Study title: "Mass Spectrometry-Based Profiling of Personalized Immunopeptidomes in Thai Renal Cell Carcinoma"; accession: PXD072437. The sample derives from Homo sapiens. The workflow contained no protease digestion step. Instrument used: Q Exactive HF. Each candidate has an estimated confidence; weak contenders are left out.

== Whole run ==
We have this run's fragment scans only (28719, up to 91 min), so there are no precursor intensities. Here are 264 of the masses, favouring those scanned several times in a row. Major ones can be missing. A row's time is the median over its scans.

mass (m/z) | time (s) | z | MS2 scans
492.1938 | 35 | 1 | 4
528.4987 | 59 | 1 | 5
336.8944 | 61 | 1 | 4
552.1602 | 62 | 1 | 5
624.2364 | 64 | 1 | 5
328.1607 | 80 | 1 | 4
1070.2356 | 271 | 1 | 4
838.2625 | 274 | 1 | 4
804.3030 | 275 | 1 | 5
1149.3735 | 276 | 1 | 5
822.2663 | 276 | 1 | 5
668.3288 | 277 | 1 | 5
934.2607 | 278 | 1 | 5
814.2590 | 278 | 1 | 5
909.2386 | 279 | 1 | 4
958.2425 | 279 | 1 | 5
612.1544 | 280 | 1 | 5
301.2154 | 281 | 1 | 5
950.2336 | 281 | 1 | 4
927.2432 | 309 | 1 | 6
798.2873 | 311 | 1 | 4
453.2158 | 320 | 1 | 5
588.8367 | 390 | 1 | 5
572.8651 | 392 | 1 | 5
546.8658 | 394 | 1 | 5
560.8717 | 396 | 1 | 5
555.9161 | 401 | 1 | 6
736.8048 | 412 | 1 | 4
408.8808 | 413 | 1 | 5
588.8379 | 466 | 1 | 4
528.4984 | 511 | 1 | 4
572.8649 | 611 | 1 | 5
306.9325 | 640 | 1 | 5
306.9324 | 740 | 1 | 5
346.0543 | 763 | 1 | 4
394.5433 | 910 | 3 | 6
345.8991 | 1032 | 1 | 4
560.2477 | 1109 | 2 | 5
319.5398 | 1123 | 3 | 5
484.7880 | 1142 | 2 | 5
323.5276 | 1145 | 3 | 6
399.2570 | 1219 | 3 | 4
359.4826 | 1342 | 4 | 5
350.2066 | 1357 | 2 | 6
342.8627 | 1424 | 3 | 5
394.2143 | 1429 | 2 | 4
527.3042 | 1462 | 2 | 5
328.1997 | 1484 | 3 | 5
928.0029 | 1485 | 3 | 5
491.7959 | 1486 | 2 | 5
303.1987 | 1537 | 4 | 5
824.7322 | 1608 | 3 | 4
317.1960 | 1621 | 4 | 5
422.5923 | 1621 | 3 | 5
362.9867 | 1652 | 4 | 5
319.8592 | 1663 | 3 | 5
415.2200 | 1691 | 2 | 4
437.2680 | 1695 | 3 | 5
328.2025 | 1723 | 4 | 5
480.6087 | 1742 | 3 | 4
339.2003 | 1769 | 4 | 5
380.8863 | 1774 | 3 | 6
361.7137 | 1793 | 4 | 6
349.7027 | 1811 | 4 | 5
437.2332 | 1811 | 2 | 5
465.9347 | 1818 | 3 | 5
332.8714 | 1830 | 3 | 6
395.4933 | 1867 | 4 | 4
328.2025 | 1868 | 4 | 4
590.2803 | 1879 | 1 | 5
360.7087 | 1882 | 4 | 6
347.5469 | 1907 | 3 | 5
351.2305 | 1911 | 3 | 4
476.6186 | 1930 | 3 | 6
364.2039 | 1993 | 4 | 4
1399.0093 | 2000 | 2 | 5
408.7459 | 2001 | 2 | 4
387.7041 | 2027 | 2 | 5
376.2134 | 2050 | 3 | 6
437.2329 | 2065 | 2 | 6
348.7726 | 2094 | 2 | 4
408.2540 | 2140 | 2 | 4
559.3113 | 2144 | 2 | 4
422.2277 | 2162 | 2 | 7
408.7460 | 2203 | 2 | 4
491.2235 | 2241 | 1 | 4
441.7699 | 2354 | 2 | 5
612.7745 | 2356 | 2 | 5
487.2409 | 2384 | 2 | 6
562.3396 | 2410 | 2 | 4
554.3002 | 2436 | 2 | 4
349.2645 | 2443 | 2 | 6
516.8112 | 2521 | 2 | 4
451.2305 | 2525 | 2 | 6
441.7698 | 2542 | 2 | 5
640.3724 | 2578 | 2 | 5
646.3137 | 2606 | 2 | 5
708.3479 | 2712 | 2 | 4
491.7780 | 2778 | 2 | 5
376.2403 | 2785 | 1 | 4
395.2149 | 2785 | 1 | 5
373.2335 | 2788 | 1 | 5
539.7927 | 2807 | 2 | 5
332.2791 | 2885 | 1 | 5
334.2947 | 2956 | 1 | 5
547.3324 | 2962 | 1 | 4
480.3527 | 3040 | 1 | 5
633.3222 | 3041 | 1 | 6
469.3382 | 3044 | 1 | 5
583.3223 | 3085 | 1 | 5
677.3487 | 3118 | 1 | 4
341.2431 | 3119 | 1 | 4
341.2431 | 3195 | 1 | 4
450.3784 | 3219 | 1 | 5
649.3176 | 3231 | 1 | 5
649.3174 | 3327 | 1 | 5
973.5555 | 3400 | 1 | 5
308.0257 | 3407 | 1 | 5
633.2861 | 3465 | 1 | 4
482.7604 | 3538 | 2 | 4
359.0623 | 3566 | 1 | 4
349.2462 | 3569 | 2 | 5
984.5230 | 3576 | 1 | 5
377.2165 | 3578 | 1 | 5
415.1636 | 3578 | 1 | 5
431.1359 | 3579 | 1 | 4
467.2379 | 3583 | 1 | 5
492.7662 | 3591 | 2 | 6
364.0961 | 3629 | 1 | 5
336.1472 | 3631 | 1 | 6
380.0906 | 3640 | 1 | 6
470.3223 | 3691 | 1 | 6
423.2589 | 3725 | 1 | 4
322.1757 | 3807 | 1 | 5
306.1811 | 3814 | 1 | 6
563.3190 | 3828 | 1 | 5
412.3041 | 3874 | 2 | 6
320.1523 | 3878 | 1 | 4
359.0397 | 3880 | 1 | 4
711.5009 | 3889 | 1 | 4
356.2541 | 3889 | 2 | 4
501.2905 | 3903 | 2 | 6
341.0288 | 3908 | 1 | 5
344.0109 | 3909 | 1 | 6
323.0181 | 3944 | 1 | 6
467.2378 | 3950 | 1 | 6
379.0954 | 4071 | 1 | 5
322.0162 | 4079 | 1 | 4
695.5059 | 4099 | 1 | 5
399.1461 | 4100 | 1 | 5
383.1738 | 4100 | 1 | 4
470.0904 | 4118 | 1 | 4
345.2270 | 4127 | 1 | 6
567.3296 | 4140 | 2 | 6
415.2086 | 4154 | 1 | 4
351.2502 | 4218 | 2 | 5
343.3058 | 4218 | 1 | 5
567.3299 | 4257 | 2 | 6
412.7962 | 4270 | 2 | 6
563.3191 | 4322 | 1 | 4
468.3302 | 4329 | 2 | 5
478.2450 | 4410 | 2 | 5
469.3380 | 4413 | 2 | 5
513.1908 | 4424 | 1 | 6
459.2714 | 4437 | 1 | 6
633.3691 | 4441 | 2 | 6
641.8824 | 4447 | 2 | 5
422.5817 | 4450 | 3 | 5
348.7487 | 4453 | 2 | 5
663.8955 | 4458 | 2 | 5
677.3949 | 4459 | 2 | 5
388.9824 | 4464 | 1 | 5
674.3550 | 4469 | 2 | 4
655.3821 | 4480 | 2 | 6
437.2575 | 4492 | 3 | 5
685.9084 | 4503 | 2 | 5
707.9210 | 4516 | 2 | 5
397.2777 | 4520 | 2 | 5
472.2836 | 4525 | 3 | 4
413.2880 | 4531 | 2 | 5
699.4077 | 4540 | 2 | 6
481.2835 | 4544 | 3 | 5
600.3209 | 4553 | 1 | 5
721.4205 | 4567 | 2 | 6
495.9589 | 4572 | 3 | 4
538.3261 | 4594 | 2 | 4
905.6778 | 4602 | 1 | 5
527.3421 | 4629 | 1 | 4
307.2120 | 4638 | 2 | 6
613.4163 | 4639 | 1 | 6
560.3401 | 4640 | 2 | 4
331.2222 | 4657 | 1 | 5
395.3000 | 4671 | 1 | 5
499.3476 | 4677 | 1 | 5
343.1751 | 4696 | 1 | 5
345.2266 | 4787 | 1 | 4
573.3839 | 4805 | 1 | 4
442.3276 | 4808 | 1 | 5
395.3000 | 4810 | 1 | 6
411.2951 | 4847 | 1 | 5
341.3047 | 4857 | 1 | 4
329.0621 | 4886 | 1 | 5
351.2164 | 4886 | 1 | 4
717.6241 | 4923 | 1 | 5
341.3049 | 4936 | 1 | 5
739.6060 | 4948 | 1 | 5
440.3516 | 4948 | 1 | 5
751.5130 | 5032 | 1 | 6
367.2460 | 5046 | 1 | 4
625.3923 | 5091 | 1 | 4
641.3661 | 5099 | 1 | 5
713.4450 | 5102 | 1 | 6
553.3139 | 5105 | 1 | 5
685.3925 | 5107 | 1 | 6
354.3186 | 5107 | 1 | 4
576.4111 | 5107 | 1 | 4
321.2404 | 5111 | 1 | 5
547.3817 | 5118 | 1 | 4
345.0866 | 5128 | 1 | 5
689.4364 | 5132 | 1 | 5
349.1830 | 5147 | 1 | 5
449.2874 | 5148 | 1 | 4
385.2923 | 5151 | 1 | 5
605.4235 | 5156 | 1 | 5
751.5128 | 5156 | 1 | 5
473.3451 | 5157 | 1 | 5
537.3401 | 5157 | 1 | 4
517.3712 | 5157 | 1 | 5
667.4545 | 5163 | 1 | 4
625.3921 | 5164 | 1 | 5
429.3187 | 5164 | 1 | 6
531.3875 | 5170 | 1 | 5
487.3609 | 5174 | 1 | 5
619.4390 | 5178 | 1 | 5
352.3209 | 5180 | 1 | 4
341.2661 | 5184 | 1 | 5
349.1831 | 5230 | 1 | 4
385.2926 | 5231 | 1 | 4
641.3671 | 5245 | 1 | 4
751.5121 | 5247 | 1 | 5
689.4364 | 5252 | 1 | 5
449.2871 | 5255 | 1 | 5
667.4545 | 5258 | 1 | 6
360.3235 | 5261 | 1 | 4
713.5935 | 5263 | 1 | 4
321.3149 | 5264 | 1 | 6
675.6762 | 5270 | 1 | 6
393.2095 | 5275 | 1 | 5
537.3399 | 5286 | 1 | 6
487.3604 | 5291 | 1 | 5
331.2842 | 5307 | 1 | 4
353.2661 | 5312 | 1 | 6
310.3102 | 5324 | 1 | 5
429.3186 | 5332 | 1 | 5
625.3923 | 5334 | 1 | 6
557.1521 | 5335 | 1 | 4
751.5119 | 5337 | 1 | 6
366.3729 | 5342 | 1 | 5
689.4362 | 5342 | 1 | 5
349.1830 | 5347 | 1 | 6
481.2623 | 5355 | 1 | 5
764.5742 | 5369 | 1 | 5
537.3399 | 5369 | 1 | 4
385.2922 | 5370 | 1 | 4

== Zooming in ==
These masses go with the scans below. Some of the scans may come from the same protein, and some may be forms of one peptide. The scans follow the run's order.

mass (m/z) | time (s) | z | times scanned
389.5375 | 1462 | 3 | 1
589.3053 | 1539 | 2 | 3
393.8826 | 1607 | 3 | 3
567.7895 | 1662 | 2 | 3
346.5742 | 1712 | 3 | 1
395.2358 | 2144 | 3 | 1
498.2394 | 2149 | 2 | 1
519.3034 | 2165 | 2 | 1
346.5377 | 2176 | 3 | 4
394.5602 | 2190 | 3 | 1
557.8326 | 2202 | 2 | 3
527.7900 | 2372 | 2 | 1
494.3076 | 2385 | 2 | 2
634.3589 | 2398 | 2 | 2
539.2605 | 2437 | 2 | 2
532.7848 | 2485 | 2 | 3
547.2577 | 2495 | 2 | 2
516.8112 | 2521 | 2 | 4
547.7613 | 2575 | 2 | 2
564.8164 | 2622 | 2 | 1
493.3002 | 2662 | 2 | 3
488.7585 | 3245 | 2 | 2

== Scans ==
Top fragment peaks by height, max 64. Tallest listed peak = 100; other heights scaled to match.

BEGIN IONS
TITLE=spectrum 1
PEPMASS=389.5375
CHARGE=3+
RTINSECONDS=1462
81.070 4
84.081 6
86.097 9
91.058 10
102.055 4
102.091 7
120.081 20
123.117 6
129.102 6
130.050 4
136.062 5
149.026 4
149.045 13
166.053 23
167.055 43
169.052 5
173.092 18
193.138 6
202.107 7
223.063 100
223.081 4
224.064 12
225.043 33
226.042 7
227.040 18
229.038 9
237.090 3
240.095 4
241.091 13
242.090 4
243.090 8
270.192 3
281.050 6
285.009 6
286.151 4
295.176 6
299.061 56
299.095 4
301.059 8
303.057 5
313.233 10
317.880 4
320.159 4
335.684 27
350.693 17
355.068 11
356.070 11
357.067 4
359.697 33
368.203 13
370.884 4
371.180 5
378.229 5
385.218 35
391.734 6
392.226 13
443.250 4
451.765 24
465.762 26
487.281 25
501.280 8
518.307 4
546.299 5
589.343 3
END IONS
Potential peptides:
  RLDERIFAM(+15.99) (prob. 0.99)
Protein: Protein transport protein Sec24A (SEC24A, O95486)
Peak assignments: 86.097 = imm(L/I), 102.055 = imm(E), 120.081 = imm(F), 166.053 = y1, 173.092 = y2-CH4SO, 237.090 = y2, 270.192 = b2, 320.159 = y3-CH4SO, 335.684 = b5^2, 368.203 = prec-CH4SO^3, 385.218 = b3, 392.226 = b6^2, 465.762 = b7^2, 501.280 = b8^2, 546.299 = int. ERIF, 589.343 = y5-CH4SO

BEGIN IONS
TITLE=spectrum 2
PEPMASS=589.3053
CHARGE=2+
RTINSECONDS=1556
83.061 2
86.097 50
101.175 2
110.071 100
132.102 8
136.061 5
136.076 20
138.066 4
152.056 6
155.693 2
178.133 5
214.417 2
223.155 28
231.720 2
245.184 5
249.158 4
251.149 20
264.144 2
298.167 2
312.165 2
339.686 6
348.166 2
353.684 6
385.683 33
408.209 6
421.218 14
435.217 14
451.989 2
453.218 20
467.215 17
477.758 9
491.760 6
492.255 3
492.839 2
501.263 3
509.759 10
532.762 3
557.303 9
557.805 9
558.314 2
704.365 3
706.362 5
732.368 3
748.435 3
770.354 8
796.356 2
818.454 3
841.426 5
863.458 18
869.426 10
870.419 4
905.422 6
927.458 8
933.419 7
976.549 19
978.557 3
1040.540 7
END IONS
Potential peptides:
  HLDRTM(+15.99)YLL (prob. 0.99)
Protein: Coatomer subunit beta' (COPB2, P35606)
Peak assignments: 86.097 = imm(L/I), 110.071 = imm(H), 132.102 = y1, 136.076 = imm(Y), 223.155 = a2, 245.184 = y2, 251.149 = b2, 312.165 = b5^2, 348.166 = b3-H2O, 385.683 = b6^2, 467.215 = b7^2, 557.303 = prec-CH4SO^2, 557.805 = prec-CH4SO^2 isotope, 706.362 = b6-CH4SO, 748.435 = y6-CH4SO, 770.354 = b6, 863.458 = y7-CH4SO, 869.426 = b7-CH4SO, 905.422 = a7, 927.458 = y7, 933.419 = b7, 1040.540 = y8

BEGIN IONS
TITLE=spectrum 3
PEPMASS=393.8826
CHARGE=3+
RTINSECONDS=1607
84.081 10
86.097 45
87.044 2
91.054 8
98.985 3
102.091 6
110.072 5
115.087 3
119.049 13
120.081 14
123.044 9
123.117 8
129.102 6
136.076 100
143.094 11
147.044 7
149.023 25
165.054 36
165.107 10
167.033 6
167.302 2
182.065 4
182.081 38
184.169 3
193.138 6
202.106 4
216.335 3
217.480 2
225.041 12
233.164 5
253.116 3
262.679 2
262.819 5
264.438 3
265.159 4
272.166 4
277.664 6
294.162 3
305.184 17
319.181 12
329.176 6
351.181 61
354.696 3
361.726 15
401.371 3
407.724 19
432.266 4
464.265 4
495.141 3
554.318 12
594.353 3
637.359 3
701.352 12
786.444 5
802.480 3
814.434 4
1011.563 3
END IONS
Potential peptides:
  FLRHM(+15.99)ILAY (prob. 0.99)
Protein: Anaphase-promoting complex subunit 5 (ANAPC5, Q9UJX4)
Peak assignments: 86.097 = imm(L/I), 110.072 = imm(H), 120.081 = imm(F), 136.076 = imm(Y), 182.081 = y1, 233.164 = a2, 253.116 = y2, 277.664 = b4^2, 351.181 = b5^2, 407.724 = b6^2, 464.265 = b7^2, 554.318 = b4, 637.359 = b5-CH4SO, 701.352 = b5, 786.444 = a6, 814.434 = b6

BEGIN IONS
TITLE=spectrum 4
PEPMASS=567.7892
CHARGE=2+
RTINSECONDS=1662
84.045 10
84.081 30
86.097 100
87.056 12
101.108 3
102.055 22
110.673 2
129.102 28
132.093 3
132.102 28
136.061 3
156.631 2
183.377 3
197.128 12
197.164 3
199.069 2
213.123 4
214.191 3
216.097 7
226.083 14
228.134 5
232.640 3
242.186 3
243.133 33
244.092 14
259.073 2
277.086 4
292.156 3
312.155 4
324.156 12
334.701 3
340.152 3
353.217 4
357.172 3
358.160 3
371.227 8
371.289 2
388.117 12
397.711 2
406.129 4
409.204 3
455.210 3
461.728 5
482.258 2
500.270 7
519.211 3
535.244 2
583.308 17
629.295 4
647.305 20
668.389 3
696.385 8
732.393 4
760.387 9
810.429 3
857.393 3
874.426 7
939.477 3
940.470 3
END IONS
Potential peptides:
  KLEEM(+15.99)INEL (prob. 0.99)
Protein: Transmembrane emp24 domain-containing protein 2 (TMED2, Q15363)
Peak assignments: 84.045 = imm(E-H2O), 84.081 = imm(K-NH3), 86.097 = imm(L/I), 87.056 = imm(N), 101.108 = a1, 102.055 = imm(E), 132.102 = y1, 214.191 = a2, 216.097 = int. NE-CO, 226.083 = int. NE-H2O, 228.134 = int. IN, 242.186 = b2, 243.133 = y2-H2O, 244.092 = int. NE, 259.073 = int. EM(+15.99)-H2O, 277.086 = int. EM(+15.99), 324.156 = b5^2, 353.217 = b3-H2O, 358.160 = y3-NH3, 371.227 = b3, 388.117 = int. EEM(+15.99)-H2O, 406.129 = int. EEM(+15.99), 482.258 = b4-H2O, 500.270 = b4, 519.211 = int. LEEM(+15.99), 583.308 = b5-CH4SO, 629.295 = b5-H2O, 647.305 = b5, 732.393 = a6, 760.387 = b6, 810.429 = b7-CH4SO, 874.426 = b7, 939.477 = b8-CH4SO

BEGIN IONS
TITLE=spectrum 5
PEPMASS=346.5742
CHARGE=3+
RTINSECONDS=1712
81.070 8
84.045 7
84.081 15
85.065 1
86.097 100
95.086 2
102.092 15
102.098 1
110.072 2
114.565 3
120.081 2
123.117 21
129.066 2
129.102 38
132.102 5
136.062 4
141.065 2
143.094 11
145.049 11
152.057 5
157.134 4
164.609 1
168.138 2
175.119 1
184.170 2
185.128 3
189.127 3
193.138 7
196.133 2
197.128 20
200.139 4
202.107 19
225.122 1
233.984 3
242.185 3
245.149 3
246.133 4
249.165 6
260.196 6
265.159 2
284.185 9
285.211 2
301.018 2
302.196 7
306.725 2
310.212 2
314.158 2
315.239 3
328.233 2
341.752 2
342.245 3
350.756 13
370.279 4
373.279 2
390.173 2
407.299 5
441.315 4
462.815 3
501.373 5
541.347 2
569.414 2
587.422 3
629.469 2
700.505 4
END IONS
Potential peptides:
  (-17.03)-QLIAKKIKL (prob. 0.99)
Protein: Sterol O-acyltransferase 1 (SOAT1, P35610)
Peak assignments: 84.045 = a1, 84.081 = imm(K-NH3), 86.097 = imm(L/I), 132.102 = y1, 157.134 = int. IA-CO, 185.128 = int. IA, 197.128 = a2, 200.139 = int. AK, 225.122 = b2, 242.185 = y2-H2O, 260.196 = y2, 306.725 = y5-NH3^2, 310.212 = a3, 315.239 = y5^2, 328.233 = int. AKK, 342.245 = y6-NH3^2, 350.756 = y6^2, 370.279 = int. KKI, 373.279 = y3, 407.299 = y7^2, 441.315 = int. IAKK, 501.373 = y4, 629.469 = y5, 700.505 = y6

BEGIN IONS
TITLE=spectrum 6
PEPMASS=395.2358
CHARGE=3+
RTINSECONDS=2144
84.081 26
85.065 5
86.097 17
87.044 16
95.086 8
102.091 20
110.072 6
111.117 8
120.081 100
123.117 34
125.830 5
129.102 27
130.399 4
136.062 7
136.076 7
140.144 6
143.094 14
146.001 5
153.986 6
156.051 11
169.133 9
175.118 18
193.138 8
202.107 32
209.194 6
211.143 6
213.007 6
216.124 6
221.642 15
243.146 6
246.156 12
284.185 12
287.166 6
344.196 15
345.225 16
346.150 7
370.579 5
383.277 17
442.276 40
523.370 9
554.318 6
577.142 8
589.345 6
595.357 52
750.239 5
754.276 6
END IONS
Potential peptides:
  RLIPDFPVAR (prob. 0.99)
Protein: ATPase WRNIP1 (WRNIP1, Q96S55)
Peak assignments: 86.097 = imm(L/I), 120.081 = imm(F), 175.118 = y1, 211.143 = int. IP, 221.642 = y4^2, 246.156 = y2, 344.196 = int. FPV, 345.225 = y3, 383.277 = b3, 442.276 = y4, 589.345 = y5, 595.357 = b5

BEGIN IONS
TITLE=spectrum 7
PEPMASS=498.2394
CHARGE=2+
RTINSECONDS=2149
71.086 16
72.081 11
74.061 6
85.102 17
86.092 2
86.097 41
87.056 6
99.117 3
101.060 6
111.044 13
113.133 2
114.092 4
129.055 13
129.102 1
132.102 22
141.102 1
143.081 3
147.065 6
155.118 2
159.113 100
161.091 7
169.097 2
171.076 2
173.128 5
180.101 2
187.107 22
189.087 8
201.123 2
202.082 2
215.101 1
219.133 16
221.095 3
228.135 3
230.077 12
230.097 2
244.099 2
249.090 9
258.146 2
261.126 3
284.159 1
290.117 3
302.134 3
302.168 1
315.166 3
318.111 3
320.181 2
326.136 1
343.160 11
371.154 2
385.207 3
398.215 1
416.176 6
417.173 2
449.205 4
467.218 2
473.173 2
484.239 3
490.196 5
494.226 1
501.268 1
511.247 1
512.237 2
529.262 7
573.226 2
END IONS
Potential peptides:
  SVDNIM(+15.99)TSL (prob. 0.99)
Protein: Forkhead box protein C1 (FOXC1, Q12948)
Peak assignments: 72.081 = imm(V), 74.061 = imm(T), 86.097 = imm(L/I), 87.056 = imm(N), 114.092 = y1-H2O, 132.102 = y1, 159.113 = a2, 161.091 = int. TS-CO, 169.097 = b2-H2O, 171.076 = int. TS-H2O, 187.107 = b2, 189.087 = int. TS, 201.123 = y2-H2O, 202.082 = int. DN-CO, 215.101 = int. VD, 219.133 = y2, 221.095 = int. M(+15.99)T-CO, 228.135 = int. NI, 230.077 = int. DN, 249.090 = int. M(+15.99)T, 261.126 = int. IM(+15.99), 302.134 = b3, 302.168 = y3-H2O, 320.181 = y3, 343.160 = int. DNI, 416.176 = b4, 449.205 = y4-H2O, 467.218 = y4, 490.196 = int. DNIM(+15.99), 501.268 = a5, 511.247 = b5-H2O, 512.237 = b5-NH3, 529.262 = b5

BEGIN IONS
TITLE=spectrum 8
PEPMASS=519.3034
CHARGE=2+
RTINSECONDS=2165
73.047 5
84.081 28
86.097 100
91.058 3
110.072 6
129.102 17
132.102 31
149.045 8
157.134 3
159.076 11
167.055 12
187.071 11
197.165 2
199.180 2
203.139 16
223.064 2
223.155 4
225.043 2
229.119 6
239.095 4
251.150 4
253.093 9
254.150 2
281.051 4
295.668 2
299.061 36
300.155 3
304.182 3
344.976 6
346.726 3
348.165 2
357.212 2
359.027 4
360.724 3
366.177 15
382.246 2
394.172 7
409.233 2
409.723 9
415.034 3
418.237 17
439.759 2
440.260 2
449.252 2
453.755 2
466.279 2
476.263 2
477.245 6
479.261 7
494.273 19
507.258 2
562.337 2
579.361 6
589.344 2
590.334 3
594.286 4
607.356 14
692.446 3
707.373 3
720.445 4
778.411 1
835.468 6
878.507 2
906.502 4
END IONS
Potential peptides:
  KIDHILDAL (prob. 0.99)
Protein: Dolichyl-diphosphooligosaccharide--protein glycosyltransferase subunit 1 (RPN1, P04843)
Peak assignments: 84.081 = imm(K-NH3), 86.097 = imm(L/I), 110.072 = imm(H), 132.102 = y1, 159.076 = int. DA-CO, 187.071 = int. DA, 203.139 = y2, 223.155 = int. HI-CO, 229.119 = int. ID, 251.150 = int. HI, 253.093 = int. DH, 295.668 = b5-NH3^2, 300.155 = y3-H2O, 304.182 = b5^2, 357.212 = b3, 360.724 = b6^2, 366.177 = int. IDH, 409.233 = b7-H2O^2, 409.723 = b7-NH3^2, 418.237 = b7^2, 453.755 = b8^2, 466.279 = a4, 476.263 = b4-H2O, 477.245 = b4-NH3, 479.261 = int. IDHI, 494.273 = b4, 579.361 = a5, 589.344 = b5-H2O, 590.334 = b5-NH3, 607.356 = b5, 692.446 = a6, 720.445 = b6, 778.411 = y7-H2O, 835.468 = b7, 878.507 = a8, 906.502 = b8

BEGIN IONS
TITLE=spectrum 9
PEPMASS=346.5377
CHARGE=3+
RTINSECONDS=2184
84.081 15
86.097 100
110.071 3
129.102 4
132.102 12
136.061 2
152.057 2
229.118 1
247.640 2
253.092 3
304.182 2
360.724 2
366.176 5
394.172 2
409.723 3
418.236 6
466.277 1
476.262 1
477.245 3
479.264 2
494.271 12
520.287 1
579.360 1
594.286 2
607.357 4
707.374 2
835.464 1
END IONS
The same neutral mass as scan 8, at another charge and at about the same time. Shared peaks include that scan's b4, b5, b5^2, b6^2, b7, b7^2 and y1.
Potential peptides:
  KIDHILDAL (prob. 0.99)
Protein: Dolichyl-diphosphooligosaccharide--protein glycosyltransferase subunit 1 (RPN1, P04843)
Peak assignments: 84.081 = imm(K-NH3), 86.097 = imm(L/I), 110.071 = imm(H), 132.102 = y1, 229.118 = int. ID, 247.640 = b4^2, 253.092 = int. DH, 304.182 = b5^2, 360.724 = b6^2, 366.176 = int. IDH, 409.723 = b7-NH3^2, 418.236 = b7^2, 466.277 = a4, 476.262 = b4-H2O, 477.245 = b4-NH3, 479.264 = int. IDHI, 494.271 = b4, 579.360 = a5, 607.357 = b5, 835.464 = b7

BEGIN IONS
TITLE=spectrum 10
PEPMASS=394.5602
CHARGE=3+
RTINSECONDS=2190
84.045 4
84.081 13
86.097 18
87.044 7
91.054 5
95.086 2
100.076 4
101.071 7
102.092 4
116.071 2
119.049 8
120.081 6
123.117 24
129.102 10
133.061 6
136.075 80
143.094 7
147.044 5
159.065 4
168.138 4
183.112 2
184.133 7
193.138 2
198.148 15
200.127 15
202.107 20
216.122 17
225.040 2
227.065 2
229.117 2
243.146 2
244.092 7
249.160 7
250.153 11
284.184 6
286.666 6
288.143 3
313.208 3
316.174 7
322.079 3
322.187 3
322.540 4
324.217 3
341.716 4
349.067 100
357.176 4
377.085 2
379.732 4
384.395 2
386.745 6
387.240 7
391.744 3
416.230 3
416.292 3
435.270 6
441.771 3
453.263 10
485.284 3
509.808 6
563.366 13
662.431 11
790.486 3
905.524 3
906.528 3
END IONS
Potential peptides:
  YLDQVKIRF (prob. 0.99)
Protein: Paired amphipathic helix protein Sin3b (SIN3B, O75182)
Peak assignments: 84.045 = imm(Q-NH3), 84.081 = imm(K-NH3), 86.097 = imm(L/I), 101.071 = imm(Q), 120.081 = imm(F), 136.075 = imm(Y), 249.160 = a2, 322.187 = y2, 357.176 = int. LDQ, 387.240 = y6-NH3^2, 435.270 = y3, 453.263 = y7^2, 509.808 = y8^2, 563.366 = y4, 662.431 = y5, 790.486 = y6, 905.524 = y7, 906.528 = y7 isotope

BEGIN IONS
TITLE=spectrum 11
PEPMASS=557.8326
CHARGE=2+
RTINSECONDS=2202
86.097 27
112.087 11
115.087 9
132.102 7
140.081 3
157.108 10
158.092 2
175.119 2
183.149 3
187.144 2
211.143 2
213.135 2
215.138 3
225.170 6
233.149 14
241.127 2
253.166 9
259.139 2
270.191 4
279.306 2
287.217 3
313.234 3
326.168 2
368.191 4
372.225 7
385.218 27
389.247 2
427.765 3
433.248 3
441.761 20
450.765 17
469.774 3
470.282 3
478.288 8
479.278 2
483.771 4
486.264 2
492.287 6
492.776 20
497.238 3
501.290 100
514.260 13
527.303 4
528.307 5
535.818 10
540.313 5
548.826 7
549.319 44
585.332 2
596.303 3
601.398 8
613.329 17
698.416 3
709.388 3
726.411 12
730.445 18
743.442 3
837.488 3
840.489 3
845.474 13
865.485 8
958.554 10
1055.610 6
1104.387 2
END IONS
Potential peptides:
  RLDEVLRTL (prob. 0.99)
Protein: Signal transducer and activator of transcription 6 (STAT6, P42226)
Peak assignments: 86.097 = imm(L/I), 112.087 = imm(R-NH3), 132.102 = y1, 215.138 = y2-H2O, 233.149 = y2, 253.166 = b2-NH3, 270.191 = b2, 368.191 = b3-NH3, 372.225 = y3-NH3, 385.218 = b3, 389.247 = y3, 433.248 = b7-NH3^2, 441.761 = b7^2, 483.771 = b8-NH3^2, 486.264 = a4, 492.287 = b8^2, 497.238 = b4-NH3, 514.260 = b4, 548.826 = prec-H2O^2, 549.319 = prec-NH3^2, 585.332 = a5, 596.303 = b5-NH3, 601.398 = y5, 613.329 = b5, 698.416 = a6, 709.388 = b6-NH3, 726.411 = b6, 730.445 = y6, 845.474 = y7, 865.485 = b7-NH3, 958.554 = y8

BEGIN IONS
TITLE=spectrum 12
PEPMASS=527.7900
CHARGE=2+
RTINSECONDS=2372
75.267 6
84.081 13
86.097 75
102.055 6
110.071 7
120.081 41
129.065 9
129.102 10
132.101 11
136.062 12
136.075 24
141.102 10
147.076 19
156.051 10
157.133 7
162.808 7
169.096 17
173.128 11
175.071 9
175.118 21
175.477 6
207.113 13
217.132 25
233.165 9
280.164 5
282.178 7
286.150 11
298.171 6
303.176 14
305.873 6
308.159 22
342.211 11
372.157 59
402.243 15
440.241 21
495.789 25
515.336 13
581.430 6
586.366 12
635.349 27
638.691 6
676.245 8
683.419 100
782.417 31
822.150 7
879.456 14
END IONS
Potential peptides:
  (-17.03)-QLM(+15.99)PALVQR (prob. 0.99)
Protein: Mitochondrial import inner membrane translocase subunit Tim10 B (TIMM10B, Q9Y5J6)
Peak assignments: 86.097 = imm(L/I), 141.102 = int. PA-CO, 169.096 = int. PA, 175.118 = y1, 207.113 = b2-H2O, 282.178 = int. PAL, 286.150 = y2-NH3, 303.176 = y2, 308.159 = b3-CH4SO, 342.211 = y6^2, 372.157 = b3, 402.243 = y3, 495.789 = prec-CH4SO^2, 515.336 = y4, 586.366 = y5, 683.419 = y6

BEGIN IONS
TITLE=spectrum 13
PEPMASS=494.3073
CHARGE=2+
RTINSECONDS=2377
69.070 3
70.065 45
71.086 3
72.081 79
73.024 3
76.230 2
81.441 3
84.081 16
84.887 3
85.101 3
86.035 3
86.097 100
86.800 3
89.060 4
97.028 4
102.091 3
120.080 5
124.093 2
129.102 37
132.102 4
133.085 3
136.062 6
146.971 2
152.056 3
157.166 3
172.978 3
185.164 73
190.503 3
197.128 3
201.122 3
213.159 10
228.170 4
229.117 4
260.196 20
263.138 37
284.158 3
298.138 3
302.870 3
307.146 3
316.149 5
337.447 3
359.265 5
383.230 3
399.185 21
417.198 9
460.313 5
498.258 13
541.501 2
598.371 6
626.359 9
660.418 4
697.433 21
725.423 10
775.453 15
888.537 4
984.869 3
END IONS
Potential peptides:
  VIDSLTVKI (prob. 0.99)
Protein: Dolichyl-diphosphooligosaccharide--protein glycosyltransferase subunit 1 (RPN1, P04843)
Peak assignments: 72.081 = imm(V), 84.081 = imm(K-NH3), 86.097 = imm(L/I), 132.102 = y1, 185.164 = a2, 201.122 = int. SL, 213.159 = b2, 228.170 = int. VK, 229.117 = int. ID, 260.196 = y2, 298.138 = int. IDS-H2O, 316.149 = int. IDS, 359.265 = y3, 417.198 = int. DSLT, 460.313 = y4, 775.453 = y7, 888.537 = y8

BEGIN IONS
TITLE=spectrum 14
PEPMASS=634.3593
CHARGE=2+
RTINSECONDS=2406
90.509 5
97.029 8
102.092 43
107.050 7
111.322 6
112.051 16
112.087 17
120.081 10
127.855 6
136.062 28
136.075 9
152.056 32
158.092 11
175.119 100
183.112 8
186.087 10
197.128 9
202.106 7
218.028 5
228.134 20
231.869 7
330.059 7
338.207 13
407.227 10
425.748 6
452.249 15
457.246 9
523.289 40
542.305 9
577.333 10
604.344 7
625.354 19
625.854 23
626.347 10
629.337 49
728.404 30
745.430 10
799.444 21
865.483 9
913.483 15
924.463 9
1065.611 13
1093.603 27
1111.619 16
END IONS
Potential peptides:
  (-17.03)-QLLNAVSRVER (prob. 0.99)
Protein: Monoglyceride lipase (MGLL, Q99685)
Peak assignments: 112.087 = imm(R-NH3), 158.092 = y1-NH3, 175.119 = y1, 186.087 = int. NA, 197.128 = a2, 228.134 = int. LN, 338.207 = b3, 452.249 = b4, 457.246 = y8-NH3^2, 523.289 = b5, 542.305 = y4-NH3, 604.344 = b6-H2O, 625.354 = prec-H2O^2, 625.854 = prec-NH3^2, 629.337 = y5-NH3, 728.404 = y6-NH3, 745.430 = y6, 799.444 = y7-NH3, 865.483 = b8, 913.483 = y8-NH3, 1093.603 = b10

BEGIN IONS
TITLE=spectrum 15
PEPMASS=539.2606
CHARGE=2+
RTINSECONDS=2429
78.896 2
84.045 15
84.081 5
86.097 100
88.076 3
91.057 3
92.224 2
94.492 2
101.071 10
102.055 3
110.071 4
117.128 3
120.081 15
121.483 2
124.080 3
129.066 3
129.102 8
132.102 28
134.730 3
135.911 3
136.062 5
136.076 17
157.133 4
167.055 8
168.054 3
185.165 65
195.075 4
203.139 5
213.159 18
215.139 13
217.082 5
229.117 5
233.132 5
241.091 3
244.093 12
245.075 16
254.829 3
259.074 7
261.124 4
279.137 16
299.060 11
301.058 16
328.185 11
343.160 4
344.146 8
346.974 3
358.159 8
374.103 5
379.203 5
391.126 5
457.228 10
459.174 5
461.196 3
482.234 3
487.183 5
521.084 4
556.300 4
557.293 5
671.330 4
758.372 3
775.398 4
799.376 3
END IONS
Potential peptides:
  VLDEVDQM(+15.99)L (prob. 0.99)
Protein: ATP-dependent RNA helicase DDX50 (DDX50, Q9BQ39) (or a close relative)
Peak assignments: 84.045 = imm(E-H2O), 86.097 = imm(L/I), 101.071 = imm(Q), 102.055 = imm(E), 132.102 = y1, 185.165 = a2, 213.159 = b2, 215.139 = y2-CH4SO, 217.082 = int. DE-CO, 229.117 = int. LD, 244.093 = int. DQ, 245.075 = int. DE, 261.124 = y2-H2O, 279.137 = y2, 328.185 = b3, 343.160 = int. VDQ, 344.146 = int. DEV, 358.159 = int. LDE, 391.126 = int. DQM(+15.99), 457.228 = b4, 459.174 = int. DEVD, 556.300 = b5, 557.293 = y5-CH4SO, 671.330 = b6, 799.376 = b7

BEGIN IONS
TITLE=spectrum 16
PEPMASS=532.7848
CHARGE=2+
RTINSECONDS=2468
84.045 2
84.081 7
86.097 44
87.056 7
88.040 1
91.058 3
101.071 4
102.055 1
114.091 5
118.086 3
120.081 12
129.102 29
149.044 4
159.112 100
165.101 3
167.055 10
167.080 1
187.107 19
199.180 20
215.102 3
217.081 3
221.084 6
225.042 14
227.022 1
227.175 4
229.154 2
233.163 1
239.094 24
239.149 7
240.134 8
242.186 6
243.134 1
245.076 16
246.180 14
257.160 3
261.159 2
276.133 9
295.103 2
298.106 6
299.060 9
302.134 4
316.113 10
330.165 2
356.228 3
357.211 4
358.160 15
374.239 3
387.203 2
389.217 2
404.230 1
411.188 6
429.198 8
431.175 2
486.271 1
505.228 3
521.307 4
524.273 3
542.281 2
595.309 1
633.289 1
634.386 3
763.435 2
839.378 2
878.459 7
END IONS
Potential peptides:
  SVDELFQKV (prob. 0.99)
Protein: Ras-related protein Rab-24 (RAB24, Q969Q5)
Peak assignments: 84.045 = imm(E-H2O), 84.081 = imm(K-NH3), 86.097 = imm(L/I), 88.040 = imm(D), 101.071 = imm(Q), 102.055 = imm(E), 118.086 = y1, 120.081 = imm(F), 159.112 = a2, 187.107 = b2, 215.102 = int. VD, 217.081 = int. DE-CO, 229.154 = y2-NH3, 243.134 = int. EL, 245.076 = int. DE, 246.180 = y2, 257.160 = int. QK, 261.159 = y4^2, 276.133 = int. FQ, 302.134 = b3, 356.228 = y3-H2O, 357.211 = y3-NH3, 358.160 = int. DEL, 374.239 = y3, 389.217 = int. LFQ, 404.230 = int. FQK, 431.175 = b4, 505.228 = int. DELF, 521.307 = y4, 524.273 = prec-NH3^2, 634.386 = y5, 763.435 = y6, 878.459 = y7

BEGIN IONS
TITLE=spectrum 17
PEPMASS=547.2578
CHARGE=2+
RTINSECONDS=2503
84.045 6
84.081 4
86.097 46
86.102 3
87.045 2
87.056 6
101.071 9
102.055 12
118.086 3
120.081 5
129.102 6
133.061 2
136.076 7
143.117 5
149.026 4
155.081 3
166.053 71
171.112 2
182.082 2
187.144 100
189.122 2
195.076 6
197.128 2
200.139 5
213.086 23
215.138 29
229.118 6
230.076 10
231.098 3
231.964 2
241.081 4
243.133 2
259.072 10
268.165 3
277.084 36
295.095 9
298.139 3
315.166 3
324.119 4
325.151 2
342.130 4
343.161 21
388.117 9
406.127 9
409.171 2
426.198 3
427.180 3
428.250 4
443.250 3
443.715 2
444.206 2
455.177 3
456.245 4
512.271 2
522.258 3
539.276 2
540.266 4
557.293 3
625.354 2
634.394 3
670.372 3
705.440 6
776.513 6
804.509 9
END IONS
Potential peptides:
  TIIDNIEEM(+15.99) (prob. 0.99)
Protein: C-type lectin domain family 2 member B (CLEC2B, Q92478)
Peak assignments: 84.045 = imm(E-H2O), 86.097 = imm(L/I), 87.056 = imm(N), 102.055 = imm(E), 166.053 = y1, 187.144 = a2, 197.128 = b2-H2O, 215.138 = b2, 229.118 = int. ID, 230.076 = int. DN, 231.098 = y2-CH4SO, 243.133 = int. IE, 277.084 = y2-H2O, 295.095 = y2, 343.161 = int. IDN, 406.127 = y3-H2O, 443.250 = b4, 456.245 = int. IIDN, 539.276 = b5-H2O, 540.266 = b5-NH3, 557.293 = b5, 670.372 = b6

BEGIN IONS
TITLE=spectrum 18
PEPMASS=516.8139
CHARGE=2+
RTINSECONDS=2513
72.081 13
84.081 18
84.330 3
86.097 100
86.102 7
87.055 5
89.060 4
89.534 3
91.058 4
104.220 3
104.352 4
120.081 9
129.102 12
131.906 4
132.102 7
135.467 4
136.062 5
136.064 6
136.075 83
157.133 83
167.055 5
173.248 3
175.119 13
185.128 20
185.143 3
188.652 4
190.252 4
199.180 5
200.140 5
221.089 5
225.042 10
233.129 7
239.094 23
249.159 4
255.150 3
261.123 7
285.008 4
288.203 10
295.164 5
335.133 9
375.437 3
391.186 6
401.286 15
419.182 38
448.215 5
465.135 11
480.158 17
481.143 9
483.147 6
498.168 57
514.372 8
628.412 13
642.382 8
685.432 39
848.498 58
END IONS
Potential peptides:
  ALYGNLILR (prob. 0.99)
Protein: Fucose mutarotase (FUOM, A2VDF0)
Peak assignments: 86.097 = imm(L/I), 87.055 = imm(N), 136.075 = imm(Y), 157.133 = a2, 175.119 = y1, 185.128 = b2, 221.089 = int. YG, 288.203 = y2, 335.133 = int. YGN, 401.286 = y3, 448.215 = int. LYGN, 514.372 = y4, 628.412 = y5, 685.432 = y6, 848.498 = y7

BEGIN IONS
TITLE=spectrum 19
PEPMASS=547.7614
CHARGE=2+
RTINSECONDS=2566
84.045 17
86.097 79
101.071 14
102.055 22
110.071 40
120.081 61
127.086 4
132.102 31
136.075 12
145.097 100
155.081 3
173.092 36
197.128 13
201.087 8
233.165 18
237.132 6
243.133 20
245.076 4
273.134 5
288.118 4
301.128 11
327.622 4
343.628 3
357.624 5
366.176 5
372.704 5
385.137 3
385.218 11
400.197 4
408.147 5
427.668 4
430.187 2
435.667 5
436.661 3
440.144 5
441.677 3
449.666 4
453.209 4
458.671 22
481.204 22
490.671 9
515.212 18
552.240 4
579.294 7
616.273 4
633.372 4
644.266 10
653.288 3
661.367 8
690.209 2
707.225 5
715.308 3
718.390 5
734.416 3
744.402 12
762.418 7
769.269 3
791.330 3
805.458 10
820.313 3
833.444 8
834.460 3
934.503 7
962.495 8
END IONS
Potential peptides:
  TADEVHYFL (prob. 0.95)
Protein: Pleckstrin (PLEK, P08567)
Peak assignments: 84.045 = imm(E-H2O), 86.097 = imm(L/I), 102.055 = imm(E), 110.071 = imm(H), 120.081 = imm(F), 132.102 = y1, 136.075 = imm(Y), 145.097 = a2, 155.081 = b2-H2O, 173.092 = b2, 237.132 = int. VH, 245.076 = int. DE, 273.134 = int. HY-CO, 288.118 = b3, 301.128 = int. HY, 366.176 = int. EVH, 400.197 = int. VHY, 481.204 = int. DEVH, 579.294 = y4, 653.288 = b6

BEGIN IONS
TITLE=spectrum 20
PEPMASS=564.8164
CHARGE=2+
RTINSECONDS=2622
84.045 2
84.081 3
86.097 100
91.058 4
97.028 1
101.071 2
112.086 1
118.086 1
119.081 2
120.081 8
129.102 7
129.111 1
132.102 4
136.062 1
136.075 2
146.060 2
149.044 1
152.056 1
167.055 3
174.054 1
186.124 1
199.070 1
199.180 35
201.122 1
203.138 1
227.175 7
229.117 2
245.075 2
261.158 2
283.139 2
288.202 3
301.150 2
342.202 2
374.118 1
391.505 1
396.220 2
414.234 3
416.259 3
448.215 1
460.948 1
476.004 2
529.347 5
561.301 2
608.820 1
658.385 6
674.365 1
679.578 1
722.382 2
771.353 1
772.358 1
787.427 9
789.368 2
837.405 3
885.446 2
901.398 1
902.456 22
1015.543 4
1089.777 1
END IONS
Potential peptides:
  LLDEELQRL (prob. 0.99)
Protein: Plectin (PLEC, Q15149)
Peak assignments: 84.045 = imm(E-H2O), 86.097 = imm(L/I), 101.071 = imm(Q), 112.086 = imm(R-NH3), 132.102 = y1, 199.180 = a2, 201.122 = int. LD-CO, 227.175 = b2, 229.117 = int. LD, 245.075 = int. DE, 288.202 = y2, 342.202 = b3, 374.118 = int. DEE, 416.259 = y3, 529.347 = y4, 658.385 = y5, 787.427 = y6, 902.456 = y7, 1015.543 = y8

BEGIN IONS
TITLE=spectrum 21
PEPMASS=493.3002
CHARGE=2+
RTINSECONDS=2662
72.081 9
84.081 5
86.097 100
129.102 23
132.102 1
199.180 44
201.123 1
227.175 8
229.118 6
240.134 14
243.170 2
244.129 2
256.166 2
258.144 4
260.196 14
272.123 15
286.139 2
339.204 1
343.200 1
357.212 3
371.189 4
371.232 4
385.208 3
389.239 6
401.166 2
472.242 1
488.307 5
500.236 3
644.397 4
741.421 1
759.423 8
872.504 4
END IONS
Potential peptides:
  LLDGVVEKL (prob. 0.99)
Protein: E3 ubiquitin-protein transferase MAEA (MAEA, Q7L5Y9)
Peak assignments: 72.081 = imm(V), 84.081 = imm(K-NH3), 86.097 = imm(L/I), 132.102 = y1, 199.180 = a2, 201.123 = int. LD-CO, 227.175 = b2, 229.118 = int. LD, 240.134 = int. EK-H2O, 243.170 = y2-NH3, 256.166 = int. GVV, 258.144 = int. EK, 260.196 = y2, 272.123 = int. DGV, 286.139 = int. LDG, 339.204 = int. VEK-H2O, 357.212 = int. VEK, 371.189 = int. DGVV, 371.232 = y3-H2O, 385.208 = int. LDGV, 389.239 = y3, 488.307 = y4, 644.397 = y6, 759.423 = y7, 872.504 = y8

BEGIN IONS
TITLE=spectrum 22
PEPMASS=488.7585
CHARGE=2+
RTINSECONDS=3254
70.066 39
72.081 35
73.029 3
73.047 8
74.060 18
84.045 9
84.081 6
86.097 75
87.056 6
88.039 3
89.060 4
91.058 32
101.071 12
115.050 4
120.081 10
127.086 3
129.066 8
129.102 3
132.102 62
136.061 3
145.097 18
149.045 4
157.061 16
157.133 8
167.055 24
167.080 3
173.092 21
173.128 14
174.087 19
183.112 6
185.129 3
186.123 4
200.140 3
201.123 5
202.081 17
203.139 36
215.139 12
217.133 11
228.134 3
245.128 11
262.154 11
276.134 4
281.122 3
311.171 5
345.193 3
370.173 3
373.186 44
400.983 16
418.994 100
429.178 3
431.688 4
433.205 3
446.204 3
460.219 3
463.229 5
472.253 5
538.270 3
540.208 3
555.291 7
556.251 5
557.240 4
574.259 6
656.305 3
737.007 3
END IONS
Potential peptides:
  NSPFQVTAL (prob. 0.90)
Protein: Filamin-A (FLNA, P21333)
Peak assignments: 70.066 = imm(P), 72.081 = imm(V), 74.060 = imm(T), 84.045 = imm(Q-NH3), 86.097 = imm(L/I), 87.056 = a1, 101.071 = imm(Q), 120.081 = imm(F), 132.102 = y1, 174.087 = a2, 185.129 = y2-H2O, 202.081 = b2, 203.139 = y2, 281.122 = b3-H2O, 373.186 = int. PFQ, 429.178 = b4-NH3, 446.204 = b4, 460.219 = int. SPFQ, 472.253 = int. PFQV, 556.251 = b5-H2O, 557.240 = b5-NH3, 574.259 = b5, 656.305 = b6-NH3

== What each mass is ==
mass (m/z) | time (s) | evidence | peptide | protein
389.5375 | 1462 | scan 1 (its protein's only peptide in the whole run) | RLDERIFAM(+15.99) | SEC24A (rests on one peptide)
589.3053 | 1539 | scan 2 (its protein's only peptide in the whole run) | HLDRTM(+15.99)YLL | COPB2 (rests on one peptide)
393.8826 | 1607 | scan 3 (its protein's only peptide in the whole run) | FLRHM(+15.99)ILAY | ANAPC5 (rests on one peptide)
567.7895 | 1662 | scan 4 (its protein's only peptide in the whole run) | KLEEM(+15.99)INEL | TMED2 (rests on one peptide)
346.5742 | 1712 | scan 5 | (-17.03)-QLIAKKIKL | SOAT1
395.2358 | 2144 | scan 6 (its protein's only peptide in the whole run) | RLIPDFPVAR | WRNIP1 (rests on one peptide)
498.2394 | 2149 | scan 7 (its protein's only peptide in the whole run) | SVDNIM(+15.99)TSL | FOXC1 (rests on one peptide)
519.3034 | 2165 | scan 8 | KIDHILDAL | RPN1
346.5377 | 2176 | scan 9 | KIDHILDAL | RPN1
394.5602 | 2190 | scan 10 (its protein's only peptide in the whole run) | YLDQVKIRF | SIN3B (rests on one peptide)
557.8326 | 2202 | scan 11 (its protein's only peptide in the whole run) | RLDEVLRTL | STAT6 (rests on one peptide)
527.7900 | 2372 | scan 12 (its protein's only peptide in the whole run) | (-17.03)-QLM(+15.99)PALVQR | TIMM10B (rests on one peptide)
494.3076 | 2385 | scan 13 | VIDSLTVKI | RPN1
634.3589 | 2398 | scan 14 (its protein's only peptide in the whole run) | (-17.03)-QLLNAVSRVER | MGLL (rests on one peptide)
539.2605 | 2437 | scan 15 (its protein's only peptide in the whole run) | VLDEVDQM(+15.99)L | DDX50 (or a close relative) (rests on one peptide)
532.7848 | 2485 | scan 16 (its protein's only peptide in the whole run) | SVDELFQKV | RAB24 (rests on one peptide)
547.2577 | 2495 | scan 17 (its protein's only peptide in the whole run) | TIIDNIEEM(+15.99) | CLEC2B (rests on one peptide)
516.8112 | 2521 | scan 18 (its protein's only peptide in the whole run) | ALYGNLILR | FUOM (rests on one peptide)
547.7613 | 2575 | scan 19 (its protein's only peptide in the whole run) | TADEVHYFL | PLEK (rests on one peptide)
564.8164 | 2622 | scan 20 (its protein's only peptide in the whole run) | LLDEELQRL | PLEC (rests on one peptide)
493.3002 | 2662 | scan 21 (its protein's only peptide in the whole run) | LLDGVVEKL | MAEA (rests on one peptide)
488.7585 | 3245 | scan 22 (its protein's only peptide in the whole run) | NSPFQVTAL | FLNA (rests on one peptide)

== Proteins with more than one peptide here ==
- Scans 8, 9 and 13: 2 peptides of Dolichyl-diphosphooligosaccharide--protein glycosyltransferase subunit 1 (RPN1, P04843). These scans cover residues 364-372 and 599-607 of its 607 residues.